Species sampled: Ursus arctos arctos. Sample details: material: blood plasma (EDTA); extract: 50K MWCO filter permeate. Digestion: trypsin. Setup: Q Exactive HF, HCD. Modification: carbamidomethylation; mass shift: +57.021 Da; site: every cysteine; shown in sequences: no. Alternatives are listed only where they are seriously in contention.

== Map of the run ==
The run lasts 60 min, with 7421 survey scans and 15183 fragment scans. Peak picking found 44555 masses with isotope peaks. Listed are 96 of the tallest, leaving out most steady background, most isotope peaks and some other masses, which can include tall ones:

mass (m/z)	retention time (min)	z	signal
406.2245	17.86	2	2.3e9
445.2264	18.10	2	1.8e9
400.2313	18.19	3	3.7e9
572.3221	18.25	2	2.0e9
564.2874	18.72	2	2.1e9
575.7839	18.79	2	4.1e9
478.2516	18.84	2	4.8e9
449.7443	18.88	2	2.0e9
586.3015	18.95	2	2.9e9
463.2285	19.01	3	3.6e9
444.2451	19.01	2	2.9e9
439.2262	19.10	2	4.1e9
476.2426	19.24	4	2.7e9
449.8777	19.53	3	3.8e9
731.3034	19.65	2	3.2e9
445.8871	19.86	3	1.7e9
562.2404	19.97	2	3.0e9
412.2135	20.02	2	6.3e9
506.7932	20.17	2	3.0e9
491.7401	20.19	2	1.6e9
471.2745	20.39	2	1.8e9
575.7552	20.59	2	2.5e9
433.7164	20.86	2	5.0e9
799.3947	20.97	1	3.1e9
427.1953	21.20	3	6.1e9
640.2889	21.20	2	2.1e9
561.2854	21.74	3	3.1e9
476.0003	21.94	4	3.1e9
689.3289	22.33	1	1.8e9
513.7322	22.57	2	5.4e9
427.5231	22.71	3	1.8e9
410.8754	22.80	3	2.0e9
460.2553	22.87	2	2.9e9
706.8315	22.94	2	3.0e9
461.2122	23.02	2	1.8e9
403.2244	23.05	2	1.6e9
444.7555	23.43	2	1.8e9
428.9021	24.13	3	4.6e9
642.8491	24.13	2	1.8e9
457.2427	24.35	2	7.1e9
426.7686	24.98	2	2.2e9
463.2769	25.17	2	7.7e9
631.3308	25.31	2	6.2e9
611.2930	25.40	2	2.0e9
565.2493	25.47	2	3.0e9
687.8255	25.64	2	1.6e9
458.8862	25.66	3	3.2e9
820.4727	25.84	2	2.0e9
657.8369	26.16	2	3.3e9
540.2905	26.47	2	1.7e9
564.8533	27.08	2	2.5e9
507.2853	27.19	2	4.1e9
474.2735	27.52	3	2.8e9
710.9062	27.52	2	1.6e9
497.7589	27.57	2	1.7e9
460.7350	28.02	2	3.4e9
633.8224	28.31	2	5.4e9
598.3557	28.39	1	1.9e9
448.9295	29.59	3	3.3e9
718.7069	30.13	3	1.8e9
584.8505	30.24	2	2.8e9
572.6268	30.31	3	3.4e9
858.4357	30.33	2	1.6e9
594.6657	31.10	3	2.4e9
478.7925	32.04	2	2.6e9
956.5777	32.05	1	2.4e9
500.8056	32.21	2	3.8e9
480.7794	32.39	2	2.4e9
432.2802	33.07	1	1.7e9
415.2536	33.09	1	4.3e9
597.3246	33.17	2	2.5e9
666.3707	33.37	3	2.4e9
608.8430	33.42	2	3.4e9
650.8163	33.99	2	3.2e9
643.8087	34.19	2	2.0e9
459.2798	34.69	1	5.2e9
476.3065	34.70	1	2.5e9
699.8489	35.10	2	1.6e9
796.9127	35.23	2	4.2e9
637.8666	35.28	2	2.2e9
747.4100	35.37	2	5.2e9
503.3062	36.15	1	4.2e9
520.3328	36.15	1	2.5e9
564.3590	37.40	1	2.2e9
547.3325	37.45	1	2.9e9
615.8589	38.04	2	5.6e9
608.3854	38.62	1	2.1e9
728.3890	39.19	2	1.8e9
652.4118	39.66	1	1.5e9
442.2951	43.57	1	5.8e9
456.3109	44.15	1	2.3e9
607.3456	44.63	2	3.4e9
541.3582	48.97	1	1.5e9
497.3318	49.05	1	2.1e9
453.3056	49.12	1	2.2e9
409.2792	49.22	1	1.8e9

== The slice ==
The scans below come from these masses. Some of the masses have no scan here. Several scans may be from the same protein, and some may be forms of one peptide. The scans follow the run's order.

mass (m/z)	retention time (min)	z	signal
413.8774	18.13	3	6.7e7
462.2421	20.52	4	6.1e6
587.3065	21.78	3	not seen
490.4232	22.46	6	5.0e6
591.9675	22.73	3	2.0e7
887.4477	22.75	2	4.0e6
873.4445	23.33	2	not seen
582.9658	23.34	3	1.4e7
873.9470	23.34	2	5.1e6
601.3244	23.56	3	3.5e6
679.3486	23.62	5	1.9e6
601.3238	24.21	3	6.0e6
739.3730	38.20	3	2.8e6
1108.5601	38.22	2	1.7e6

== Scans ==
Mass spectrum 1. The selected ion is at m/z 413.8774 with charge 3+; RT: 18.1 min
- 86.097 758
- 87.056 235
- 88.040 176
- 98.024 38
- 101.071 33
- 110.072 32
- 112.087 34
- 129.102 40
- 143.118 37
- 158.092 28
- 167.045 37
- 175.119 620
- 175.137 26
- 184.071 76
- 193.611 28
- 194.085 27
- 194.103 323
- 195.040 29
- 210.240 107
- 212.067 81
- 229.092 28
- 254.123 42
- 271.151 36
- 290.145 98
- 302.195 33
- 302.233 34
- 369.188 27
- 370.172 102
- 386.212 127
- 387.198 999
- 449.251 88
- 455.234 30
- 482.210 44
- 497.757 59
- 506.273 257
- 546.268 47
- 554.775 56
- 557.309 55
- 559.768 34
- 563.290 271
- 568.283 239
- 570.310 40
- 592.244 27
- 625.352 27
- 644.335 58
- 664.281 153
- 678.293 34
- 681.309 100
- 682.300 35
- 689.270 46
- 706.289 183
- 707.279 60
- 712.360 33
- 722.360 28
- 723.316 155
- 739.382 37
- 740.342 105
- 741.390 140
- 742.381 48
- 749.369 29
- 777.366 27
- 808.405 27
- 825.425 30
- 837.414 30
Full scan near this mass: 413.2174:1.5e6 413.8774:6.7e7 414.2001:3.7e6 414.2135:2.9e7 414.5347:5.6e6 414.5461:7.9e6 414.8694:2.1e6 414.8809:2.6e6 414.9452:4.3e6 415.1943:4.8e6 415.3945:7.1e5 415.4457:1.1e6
Top candidate: NNNRPSGIPDR
Match probability: 99%
Source protein: Ig-like domain-containing protein (A0A452TR36, Ursus maritimus)
Annotated peaks:
86.097 immonium L/I
87.056 a1
88.040 immonium D
112.087 immonium R-NH3
158.092 y1-NH3
175.119 y1
194.103 y3++
212.067 b2-NH3
229.092 b2
271.151 int NR
290.145 y2
369.188 y3-H2O
370.172 y3-NH3
387.198 y3
449.251 y8++
455.234 int NRPS
482.210 b4-NH3
497.757 y9-NH3++
506.273 y9++
554.775 y10-NH3++
557.309 y5
563.290 y10++
644.335 y6
723.316 b7-NH3
740.342 b7
741.390 y7

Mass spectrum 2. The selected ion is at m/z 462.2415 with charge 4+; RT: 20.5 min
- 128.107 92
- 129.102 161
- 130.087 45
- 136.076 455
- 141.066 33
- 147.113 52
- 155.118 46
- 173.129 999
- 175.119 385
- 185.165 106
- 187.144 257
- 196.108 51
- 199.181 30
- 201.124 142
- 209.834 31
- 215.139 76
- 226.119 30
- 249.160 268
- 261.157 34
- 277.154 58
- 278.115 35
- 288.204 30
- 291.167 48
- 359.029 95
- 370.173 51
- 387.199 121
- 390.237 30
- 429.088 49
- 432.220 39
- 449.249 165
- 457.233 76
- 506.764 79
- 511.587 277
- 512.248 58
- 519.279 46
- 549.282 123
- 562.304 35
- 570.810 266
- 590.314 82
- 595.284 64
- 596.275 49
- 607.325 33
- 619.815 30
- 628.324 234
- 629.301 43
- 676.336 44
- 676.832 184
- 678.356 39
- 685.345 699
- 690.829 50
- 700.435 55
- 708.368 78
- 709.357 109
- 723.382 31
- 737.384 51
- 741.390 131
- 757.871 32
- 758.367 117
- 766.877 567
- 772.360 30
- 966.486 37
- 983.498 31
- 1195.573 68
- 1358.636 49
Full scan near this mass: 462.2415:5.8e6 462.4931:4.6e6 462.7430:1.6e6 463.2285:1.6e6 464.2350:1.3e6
Top candidate: TIIYNNNNRPSGIPDR at M+2
Match probability: 75%
Other contenders: TIIYNNNN[Deamidated]RPSGIPDR at M+1 (5%)
Source protein: a variant or close relative of Ig-like domain-containing protein (A0A452TR36, Ursus maritimus), if the peptide is right
Annotated peaks, taking the likeliest candidate:
136.076 immonium Y
175.119 y1
187.144 a2
215.139 b2
370.173 y3-NH3
387.199 y3
390.237 int IIY
449.249 y8++
723.382 y7-H2O
741.390 y7

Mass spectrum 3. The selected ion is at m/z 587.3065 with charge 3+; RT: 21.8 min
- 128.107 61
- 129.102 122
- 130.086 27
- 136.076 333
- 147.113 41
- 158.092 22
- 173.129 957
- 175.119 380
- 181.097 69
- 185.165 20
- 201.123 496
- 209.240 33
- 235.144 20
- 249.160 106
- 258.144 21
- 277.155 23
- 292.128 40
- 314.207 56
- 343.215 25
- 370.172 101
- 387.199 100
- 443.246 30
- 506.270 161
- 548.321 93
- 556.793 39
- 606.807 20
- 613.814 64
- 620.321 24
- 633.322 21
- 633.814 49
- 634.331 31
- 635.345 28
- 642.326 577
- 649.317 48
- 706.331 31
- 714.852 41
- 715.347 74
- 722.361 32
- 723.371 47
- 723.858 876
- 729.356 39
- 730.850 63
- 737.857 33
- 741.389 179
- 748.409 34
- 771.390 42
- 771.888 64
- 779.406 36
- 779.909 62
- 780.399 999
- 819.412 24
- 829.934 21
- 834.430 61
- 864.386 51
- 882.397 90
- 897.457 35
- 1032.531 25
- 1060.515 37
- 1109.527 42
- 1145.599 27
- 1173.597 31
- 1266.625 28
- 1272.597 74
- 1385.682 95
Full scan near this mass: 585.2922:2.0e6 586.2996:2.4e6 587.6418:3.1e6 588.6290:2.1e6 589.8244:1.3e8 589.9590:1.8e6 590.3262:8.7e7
Top candidate: TVIYGNSNR[Methyl]PSGIPDR
Match probability: 60%
Source protein: a variant or close relative of Ig-like domain-containing protein (A0A452TR36, Ursus maritimus), if the peptide is right
Annotated peaks:
136.076 immonium Y
158.092 y1-NH3
173.129 a2
175.119 y1
201.123 b2
249.160 int IY-CO
258.144 int SGI
277.155 int IY
314.207 b3
370.172 y3-NH3
387.199 y3
556.793 y10++
613.814 y11++
633.322 y12-H2O++
633.814 y12-NH3++
642.326 y12++
714.852 y13-H2O++
715.347 y13-NH3++
723.371 y7-H2O
723.858 y13++
741.389 y7
771.390 y14-H2O++
771.888 y14-NH3++
780.399 y14++
829.934 y15++
1266.625 y12-NH3

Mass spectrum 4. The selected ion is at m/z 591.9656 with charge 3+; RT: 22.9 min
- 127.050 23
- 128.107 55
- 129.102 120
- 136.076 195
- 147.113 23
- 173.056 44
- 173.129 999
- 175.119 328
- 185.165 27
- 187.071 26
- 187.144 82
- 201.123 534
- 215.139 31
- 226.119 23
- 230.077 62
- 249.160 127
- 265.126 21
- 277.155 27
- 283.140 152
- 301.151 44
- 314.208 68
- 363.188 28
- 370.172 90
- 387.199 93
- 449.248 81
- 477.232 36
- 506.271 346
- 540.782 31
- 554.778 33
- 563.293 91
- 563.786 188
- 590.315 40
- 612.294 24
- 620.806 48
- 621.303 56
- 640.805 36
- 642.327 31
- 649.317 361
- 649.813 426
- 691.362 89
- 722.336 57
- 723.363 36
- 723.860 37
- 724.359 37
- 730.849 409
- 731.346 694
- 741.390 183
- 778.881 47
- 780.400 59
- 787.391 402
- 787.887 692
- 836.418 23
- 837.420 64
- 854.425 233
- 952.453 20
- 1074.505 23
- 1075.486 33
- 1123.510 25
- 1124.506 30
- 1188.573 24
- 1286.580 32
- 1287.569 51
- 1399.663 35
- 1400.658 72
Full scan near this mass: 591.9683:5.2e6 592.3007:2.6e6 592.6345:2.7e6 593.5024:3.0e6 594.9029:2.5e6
Top candidate: TVIYGNS[Formyl]NRPSGIPDR
Match probability: 90%
Source protein: a variant or close relative of Ig-like domain-containing protein (A0A452TR36, Ursus maritimus)
Annotated peaks:
136.076 immonium Y
173.129 a2
175.119 y1
201.123 b2
230.077 int NS[Formyl]
249.160 int IY-CO
277.155 int IY
314.208 b3
370.172 y3-NH3
387.199 y3
449.248 y8++
506.271 y9++
554.778 y10-H2O++
563.786 y10++
612.294 y11-NH3++
620.806 y11++
621.303 y11++ isotope
640.805 y12-NH3++
649.317 y12++
649.813 y12++ isotope
722.336 y13-NH3++
724.359 y7-NH3
730.849 y13++
731.346 y13++ isotope
741.390 y7
778.881 y14-NH3++
787.391 y14++
787.887 y14++ isotope

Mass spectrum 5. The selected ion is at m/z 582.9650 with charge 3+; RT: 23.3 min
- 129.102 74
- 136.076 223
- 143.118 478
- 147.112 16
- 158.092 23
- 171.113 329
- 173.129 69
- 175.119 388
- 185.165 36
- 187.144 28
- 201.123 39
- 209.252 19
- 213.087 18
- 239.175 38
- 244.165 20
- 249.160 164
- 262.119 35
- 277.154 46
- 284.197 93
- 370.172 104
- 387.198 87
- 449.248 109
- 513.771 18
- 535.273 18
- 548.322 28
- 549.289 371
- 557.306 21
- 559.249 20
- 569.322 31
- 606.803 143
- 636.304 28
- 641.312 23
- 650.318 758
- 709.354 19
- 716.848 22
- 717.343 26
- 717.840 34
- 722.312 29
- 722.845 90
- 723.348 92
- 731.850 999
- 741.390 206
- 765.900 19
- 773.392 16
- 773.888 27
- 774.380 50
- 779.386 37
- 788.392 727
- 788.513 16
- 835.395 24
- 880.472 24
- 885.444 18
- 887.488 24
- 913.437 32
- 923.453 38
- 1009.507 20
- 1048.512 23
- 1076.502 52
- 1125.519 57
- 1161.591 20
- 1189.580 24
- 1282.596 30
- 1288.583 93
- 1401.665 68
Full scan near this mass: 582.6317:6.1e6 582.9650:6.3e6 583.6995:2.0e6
Top candidate: TVIYGNSN[Deamidated]RPSGIPDR
Match probability: 25%
Other contenders: TVIYGNSNRPSGIPDR at M+1 (10%); TVIYGN[Deamidated]SNRPSGIPDR (5%)
Source protein: a variant or close relative of Ig-like domain-containing protein (A0A452TR36, Ursus maritimus), if the peptide is right
Annotated peaks, taking the likeliest candidate:
136.076 immonium Y
158.092 y1-NH3
173.129 a2
175.119 y1
201.123 b2
370.172 y3-NH3
387.198 y3
449.248 y8++
557.306 y5
717.343 y13++
717.840 y13++ isotope
741.390 y7
773.888 y14++
880.472 y8-NH3

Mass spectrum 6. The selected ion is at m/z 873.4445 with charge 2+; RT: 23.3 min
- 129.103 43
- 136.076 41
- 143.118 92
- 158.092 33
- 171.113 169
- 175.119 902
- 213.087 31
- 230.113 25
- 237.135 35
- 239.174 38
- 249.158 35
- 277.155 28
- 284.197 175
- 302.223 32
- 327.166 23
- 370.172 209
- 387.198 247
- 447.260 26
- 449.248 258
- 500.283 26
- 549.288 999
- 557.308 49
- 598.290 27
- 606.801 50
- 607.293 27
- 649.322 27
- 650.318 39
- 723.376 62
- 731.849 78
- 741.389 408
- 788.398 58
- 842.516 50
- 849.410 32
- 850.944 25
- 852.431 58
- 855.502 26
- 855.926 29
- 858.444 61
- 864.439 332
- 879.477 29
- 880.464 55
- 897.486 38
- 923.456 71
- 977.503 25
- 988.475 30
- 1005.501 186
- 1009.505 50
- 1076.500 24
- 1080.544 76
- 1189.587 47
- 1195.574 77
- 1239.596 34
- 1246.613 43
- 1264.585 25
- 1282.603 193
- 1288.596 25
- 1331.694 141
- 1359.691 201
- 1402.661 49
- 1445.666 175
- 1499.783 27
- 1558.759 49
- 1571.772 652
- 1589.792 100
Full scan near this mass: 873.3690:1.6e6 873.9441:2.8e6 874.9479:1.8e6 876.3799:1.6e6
Compared with scan 4, the neutral mass is about 28.00 Da lighter. Shared peaks include scan 4's y1, y3, y7 and y8++. Shifted by that mass, divided by the ion's charge: that scan's y11++ to 606.801.
Top candidate: TVIYGNSNRPSGIPDR
Match probability: 90%
Source protein: a variant or close relative of Ig-like domain-containing protein (A0A452TR36, Ursus maritimus)
Annotated peaks:
136.076 immonium Y
143.118 int GI-CO
158.092 y1-NH3
171.113 int GI
175.119 y1
213.087 int PD
249.158 int IY-CO
277.155 int IY
370.172 y3-NH3
387.198 y3
449.248 y8++
500.283 y4
557.308 y5
598.290 y11-NH3++
606.801 y11++
723.376 y7-H2O
741.389 y7
849.410 b8
864.439 precursor-H2O++
879.477 y8-H2O
880.464 y8-NH3
897.486 y8
988.475 b9-NH3
1005.501 b9
1080.544 y10-H2O
1189.587 b11
1195.574 y11-NH3
1246.613 b12
1331.694 a13
1359.691 b13
1571.772 b15

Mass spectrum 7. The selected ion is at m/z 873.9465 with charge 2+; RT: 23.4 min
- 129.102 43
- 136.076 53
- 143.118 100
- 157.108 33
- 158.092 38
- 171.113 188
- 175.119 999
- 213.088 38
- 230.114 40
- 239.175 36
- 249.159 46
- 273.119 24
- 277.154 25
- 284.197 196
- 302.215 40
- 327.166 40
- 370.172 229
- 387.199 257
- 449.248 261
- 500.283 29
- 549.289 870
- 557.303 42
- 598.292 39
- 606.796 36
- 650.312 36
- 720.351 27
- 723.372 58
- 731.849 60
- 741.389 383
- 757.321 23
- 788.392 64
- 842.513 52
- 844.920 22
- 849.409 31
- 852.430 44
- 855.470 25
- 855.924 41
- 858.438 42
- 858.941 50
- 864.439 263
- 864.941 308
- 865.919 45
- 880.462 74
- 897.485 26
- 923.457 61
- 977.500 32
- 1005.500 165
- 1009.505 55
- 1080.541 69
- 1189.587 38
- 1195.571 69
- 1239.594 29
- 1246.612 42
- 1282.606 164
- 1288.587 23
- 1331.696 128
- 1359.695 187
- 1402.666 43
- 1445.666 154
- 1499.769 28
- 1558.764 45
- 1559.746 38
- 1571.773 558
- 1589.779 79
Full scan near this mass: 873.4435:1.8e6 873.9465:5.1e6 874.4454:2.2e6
Top candidate: TVIYGNSNRPSGIPDR at M+1
Match probability: 85%
Source protein: a variant or close relative of Ig-like domain-containing protein (A0A452TR36, Ursus maritimus)
Annotated peaks:
136.076 immonium Y
143.118 int GI-CO
157.108 y1-H2O
158.092 y1-NH3
171.113 int GI
175.119 y1
213.088 int PD
249.159 int IY-CO
273.119 y2-NH3
277.154 int IY
370.172 y3-NH3
387.199 y3
449.248 y8++
500.283 y4
557.303 y5
598.292 y11-NH3++
606.796 y11++
723.372 y7-H2O
741.389 y7
849.409 b8
864.439 precursor-H2O++
864.941 precursor-NH3++
880.462 y8-NH3
897.485 y8
1005.500 b9
1080.541 y10-H2O
1189.587 b11
1195.571 y11-NH3
1246.612 b12
1331.696 a13
1359.695 b13
1571.773 b15

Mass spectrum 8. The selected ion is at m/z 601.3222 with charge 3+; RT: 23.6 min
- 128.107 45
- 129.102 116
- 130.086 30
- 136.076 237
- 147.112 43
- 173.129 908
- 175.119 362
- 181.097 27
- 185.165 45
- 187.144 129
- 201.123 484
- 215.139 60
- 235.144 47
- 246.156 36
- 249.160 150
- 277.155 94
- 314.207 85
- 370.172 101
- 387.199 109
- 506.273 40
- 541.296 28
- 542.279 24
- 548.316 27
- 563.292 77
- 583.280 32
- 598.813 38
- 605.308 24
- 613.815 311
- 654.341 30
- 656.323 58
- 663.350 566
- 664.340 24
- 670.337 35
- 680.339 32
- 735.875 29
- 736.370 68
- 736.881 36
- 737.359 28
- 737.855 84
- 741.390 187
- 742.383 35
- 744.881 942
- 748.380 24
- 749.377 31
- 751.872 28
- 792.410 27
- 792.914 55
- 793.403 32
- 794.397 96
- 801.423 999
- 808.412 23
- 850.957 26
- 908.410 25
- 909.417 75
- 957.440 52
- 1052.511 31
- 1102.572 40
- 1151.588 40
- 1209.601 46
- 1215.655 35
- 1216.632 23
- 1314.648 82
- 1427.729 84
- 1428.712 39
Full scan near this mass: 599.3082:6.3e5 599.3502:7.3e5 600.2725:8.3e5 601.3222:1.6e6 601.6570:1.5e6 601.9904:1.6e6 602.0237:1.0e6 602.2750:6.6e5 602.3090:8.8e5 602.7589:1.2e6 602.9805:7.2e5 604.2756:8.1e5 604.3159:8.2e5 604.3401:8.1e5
Top candidate: TVIYGNS[Formyl]KRPTGIPDR
Match probability: 25%
Other contenders: TVIYGNSKRPT[Formyl]GIPDR (15%)
Source protein: a variant or close relative of Ig-like domain-containing protein (A0A452TR36, Ursus maritimus), if the peptide is right
Annotated peaks, taking the likeliest candidate:
136.076 immonium Y
173.129 a2
175.119 y1
201.123 b2
249.160 int IY-CO
277.155 int IY
314.207 b3
370.172 y3-NH3
387.199 y3
654.341 y12-H2O++
663.350 y12++
735.875 y13-H2O++
736.370 y13-NH3++
744.881 y13++
792.914 y14-NH3++
801.423 y14++
850.957 y15++

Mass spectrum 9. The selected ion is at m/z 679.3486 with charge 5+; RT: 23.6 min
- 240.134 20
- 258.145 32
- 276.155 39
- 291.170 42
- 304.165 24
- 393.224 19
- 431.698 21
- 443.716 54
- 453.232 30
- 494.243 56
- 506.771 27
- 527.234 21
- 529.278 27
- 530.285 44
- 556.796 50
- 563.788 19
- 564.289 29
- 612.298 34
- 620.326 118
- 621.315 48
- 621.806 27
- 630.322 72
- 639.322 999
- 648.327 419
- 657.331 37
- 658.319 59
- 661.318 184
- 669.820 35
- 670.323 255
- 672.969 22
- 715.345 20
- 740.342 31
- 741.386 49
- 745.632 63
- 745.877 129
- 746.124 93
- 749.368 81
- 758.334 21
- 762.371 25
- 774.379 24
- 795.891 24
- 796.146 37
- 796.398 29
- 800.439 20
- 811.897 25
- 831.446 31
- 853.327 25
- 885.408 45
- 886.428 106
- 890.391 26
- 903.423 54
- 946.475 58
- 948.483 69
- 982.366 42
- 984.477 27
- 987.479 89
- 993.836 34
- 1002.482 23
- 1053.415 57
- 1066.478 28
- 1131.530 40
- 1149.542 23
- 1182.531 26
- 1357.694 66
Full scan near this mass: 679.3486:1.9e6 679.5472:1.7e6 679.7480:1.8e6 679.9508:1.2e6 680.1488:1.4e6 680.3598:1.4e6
Top candidate: LVSNPSSDNKEPTKPDLNVPADKDTSLHAFR
Match probability: 90%
Source protein: Trans-golgi network protein 2 (A0A452SU43, Ursus americanus)
Annotated peaks:
393.224 y3
453.232 y12+++
529.278 y9-NH3++
530.285 y4
621.806 y11-H2O++
741.386 y20+++
749.368 b14++
831.446 y7
946.475 y8
948.483 y17++
993.836 y27+++
1357.694 y12

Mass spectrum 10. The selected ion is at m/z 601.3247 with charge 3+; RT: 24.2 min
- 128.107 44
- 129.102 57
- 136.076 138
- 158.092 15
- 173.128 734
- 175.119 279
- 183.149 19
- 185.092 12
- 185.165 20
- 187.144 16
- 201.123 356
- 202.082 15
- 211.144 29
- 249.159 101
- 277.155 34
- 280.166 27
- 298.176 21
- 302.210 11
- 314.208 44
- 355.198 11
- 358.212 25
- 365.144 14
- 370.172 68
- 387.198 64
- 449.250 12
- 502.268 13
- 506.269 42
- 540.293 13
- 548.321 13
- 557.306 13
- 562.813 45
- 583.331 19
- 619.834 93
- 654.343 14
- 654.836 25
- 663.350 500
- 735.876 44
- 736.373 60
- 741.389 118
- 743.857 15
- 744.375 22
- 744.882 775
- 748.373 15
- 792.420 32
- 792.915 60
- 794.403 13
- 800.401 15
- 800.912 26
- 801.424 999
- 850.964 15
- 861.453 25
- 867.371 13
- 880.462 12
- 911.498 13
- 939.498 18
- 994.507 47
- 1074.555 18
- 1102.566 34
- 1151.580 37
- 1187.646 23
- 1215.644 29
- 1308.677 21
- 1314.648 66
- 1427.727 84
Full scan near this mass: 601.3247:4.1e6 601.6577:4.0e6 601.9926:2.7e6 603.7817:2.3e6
Top candidate: TVIYGNSKRPT[Formyl]GIPDR
Match probability: 45%
Other contenders: TVIYGNS[Formyl]KRPTGIPDR (40%)
Source protein: a variant or close relative of Ig-like domain-containing protein (A0A452TR36, Ursus maritimus)
Annotated peaks, taking the likeliest candidate:
136.076 immonium Y
158.092 y1-NH3
173.128 a2
175.119 y1
183.149 int IP-CO
201.123 b2
202.082 int NS
211.144 int IP
249.159 int IY-CO
277.155 int IY
314.208 b3
370.172 y3-NH3
387.198 y3
557.306 y5
654.343 y12-H2O++
654.836 y12-NH3++
663.350 y12++
735.876 y13-H2O++
736.373 y13-NH3++
744.882 y13++
792.420 y14-H2O++
792.915 y14-NH3++
801.424 y14++
850.964 y15++
939.498 y8
1308.677 y12-NH3

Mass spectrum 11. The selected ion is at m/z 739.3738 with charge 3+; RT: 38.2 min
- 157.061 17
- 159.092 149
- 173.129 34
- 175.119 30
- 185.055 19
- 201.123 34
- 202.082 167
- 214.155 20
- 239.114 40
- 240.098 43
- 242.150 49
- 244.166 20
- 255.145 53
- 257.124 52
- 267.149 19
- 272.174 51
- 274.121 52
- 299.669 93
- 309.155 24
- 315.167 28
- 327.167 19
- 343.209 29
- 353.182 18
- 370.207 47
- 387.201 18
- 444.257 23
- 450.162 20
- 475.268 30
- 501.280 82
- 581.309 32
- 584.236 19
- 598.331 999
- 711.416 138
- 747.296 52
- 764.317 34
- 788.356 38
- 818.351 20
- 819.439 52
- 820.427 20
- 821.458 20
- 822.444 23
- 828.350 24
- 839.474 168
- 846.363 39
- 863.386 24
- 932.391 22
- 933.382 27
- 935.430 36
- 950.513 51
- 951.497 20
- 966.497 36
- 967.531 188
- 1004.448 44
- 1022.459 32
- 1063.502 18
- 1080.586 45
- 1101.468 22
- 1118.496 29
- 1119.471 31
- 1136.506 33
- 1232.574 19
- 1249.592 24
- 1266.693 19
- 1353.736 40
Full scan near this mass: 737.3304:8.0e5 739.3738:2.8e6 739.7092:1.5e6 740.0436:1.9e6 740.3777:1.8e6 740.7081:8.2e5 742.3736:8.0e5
Top candidate: SNIGDNYVSWIQQLPGTAPR
Match probability: 99%
Source protein: Ig-like domain-containing protein (A0A452TR36, Ursus maritimus)
Annotated peaks:
159.092 immonium W
175.119 y1
185.055 b2-NH3
202.082 b2
214.155 int IQ-CO
242.150 int IQ
255.145 y2-NH3
257.124 int QQ
272.174 y2
274.121 int SW
299.669 y6++
315.167 b3
327.167 int PGTA
343.209 y3
370.207 int IQQ
387.201 int SWI
444.257 y4
450.162 int GDNY
475.268 y9-H2O++
501.280 y5
581.309 y6-NH3
584.236 b6-NH3
598.331 y6
711.416 y7
747.296 b7-NH3
764.317 b7
821.458 y8-H2O
822.444 y8-NH3
839.474 y8
846.363 b8-NH3
863.386 b8
933.382 b9-NH3
950.513 y9-NH3
951.497 y17++
967.531 y9
1118.496 b10-H2O
1119.471 b10-NH3
1136.506 b10
1232.574 b11-NH3
1249.592 b11
1266.693 y11
1353.736 y12

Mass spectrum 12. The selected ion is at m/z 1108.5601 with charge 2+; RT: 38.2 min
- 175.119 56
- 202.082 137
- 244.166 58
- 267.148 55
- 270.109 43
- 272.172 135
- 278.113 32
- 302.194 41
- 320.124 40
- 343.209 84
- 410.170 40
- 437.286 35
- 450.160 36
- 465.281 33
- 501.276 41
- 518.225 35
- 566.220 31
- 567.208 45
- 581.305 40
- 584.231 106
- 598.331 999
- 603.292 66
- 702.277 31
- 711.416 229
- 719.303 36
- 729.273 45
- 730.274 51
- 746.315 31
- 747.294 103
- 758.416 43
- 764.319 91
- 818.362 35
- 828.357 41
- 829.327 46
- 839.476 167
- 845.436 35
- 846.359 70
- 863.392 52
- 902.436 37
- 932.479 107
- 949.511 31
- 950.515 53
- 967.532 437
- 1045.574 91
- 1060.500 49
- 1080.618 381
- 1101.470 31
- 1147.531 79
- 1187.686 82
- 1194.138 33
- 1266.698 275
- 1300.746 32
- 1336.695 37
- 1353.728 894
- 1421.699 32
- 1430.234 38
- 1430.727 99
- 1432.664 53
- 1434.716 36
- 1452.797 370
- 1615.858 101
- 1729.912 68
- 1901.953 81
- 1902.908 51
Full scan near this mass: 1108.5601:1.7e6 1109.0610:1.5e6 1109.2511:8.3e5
The same neutral mass as scan 11, in a different charge state and at about the same time. Shared peaks include that scan's y3, y5, y6, y7, y8, y9, y11 and y12.
Top candidate: SNIGDNYVSWIQQLPGTAPR
Match probability: 99%
Source protein: Ig-like domain-containing protein (A0A452TR36, Ursus maritimus)
Annotated peaks:
175.119 y1
202.082 b2
272.172 y2
278.113 int NY
343.209 y3
450.160 int GDNY
501.276 y5
581.305 y6-NH3
584.231 b6-NH3
598.331 y6
711.416 y7
746.315 b7-H2O
747.294 b7-NH3
764.319 b7
839.476 y8
846.359 b8-NH3
863.392 b8
967.532 y9
1080.618 y10
1266.698 y11
1336.695 y12-NH3
1353.728 y12
1452.797 y13
1615.858 y14
1729.912 y15
1901.953 y17

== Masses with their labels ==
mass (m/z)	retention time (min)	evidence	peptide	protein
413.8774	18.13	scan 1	NNNRPSGIPDR	Ig-like domain-containing protein (A0A452TR36)
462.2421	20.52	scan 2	TIIYNNNNRPSGIPDR at M+2 (uncertain)	a variant or close relative of Ig-like domain-containing protein (A0A452TR36), if the peptide is right
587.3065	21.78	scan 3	TVIYGNSNR[Methyl]PSGIPDR (uncertain)	a variant or close relative of Ig-like domain-containing protein (A0A452TR36), if the peptide is right
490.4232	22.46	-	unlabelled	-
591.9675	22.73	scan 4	TVIYGNS[Formyl]NRPSGIPDR	a variant or close relative of Ig-like domain-containing protein (A0A452TR36)
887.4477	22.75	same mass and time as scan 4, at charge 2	TVIYGNS[Formyl]NRPSGIPDR	a variant or close relative of Ig-like domain-containing protein (A0A452TR36)
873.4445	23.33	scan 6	TVIYGNSNRPSGIPDR	a variant or close relative of Ig-like domain-containing protein (A0A452TR36)
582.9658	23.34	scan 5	TVIYGNSN[Deamidated]RPSGIPDR (only a guess)	a variant or close relative of Ig-like domain-containing protein (A0A452TR36), if the peptide is right
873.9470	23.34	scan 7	TVIYGNSNRPSGIPDR at M+1	a variant or close relative of Ig-like domain-containing protein (A0A452TR36)
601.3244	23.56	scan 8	TVIYGNS[Formyl]KRPTGIPDR (only a guess)	a variant or close relative of Ig-like domain-containing protein (A0A452TR36), if the peptide is right
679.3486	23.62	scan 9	LVSNPSSDNKEPTKPDLNVPADKDTSLHAFR	Trans-golgi network protein 2 (A0A452SU43)
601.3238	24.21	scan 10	TVIYGNSKRPT[Formyl]GIPDR (site uncertain)	a variant or close relative of Ig-like domain-containing protein (A0A452TR36)
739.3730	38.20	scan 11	SNIGDNYVSWIQQLPGTAPR	Ig-like domain-containing protein (A0A452TR36)
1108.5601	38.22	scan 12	SNIGDNYVSWIQQLPGTAPR	Ig-like domain-containing protein (A0A452TR36)

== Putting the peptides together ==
- Scans 1, 4, 6, 7, 10, 11 and 12: 4 peptides of Ig-like domain-containing protein (A0A452TR36, Ursus maritimus) or of its close relatives. Scans 2, 3, 5 and 8 may belong here too.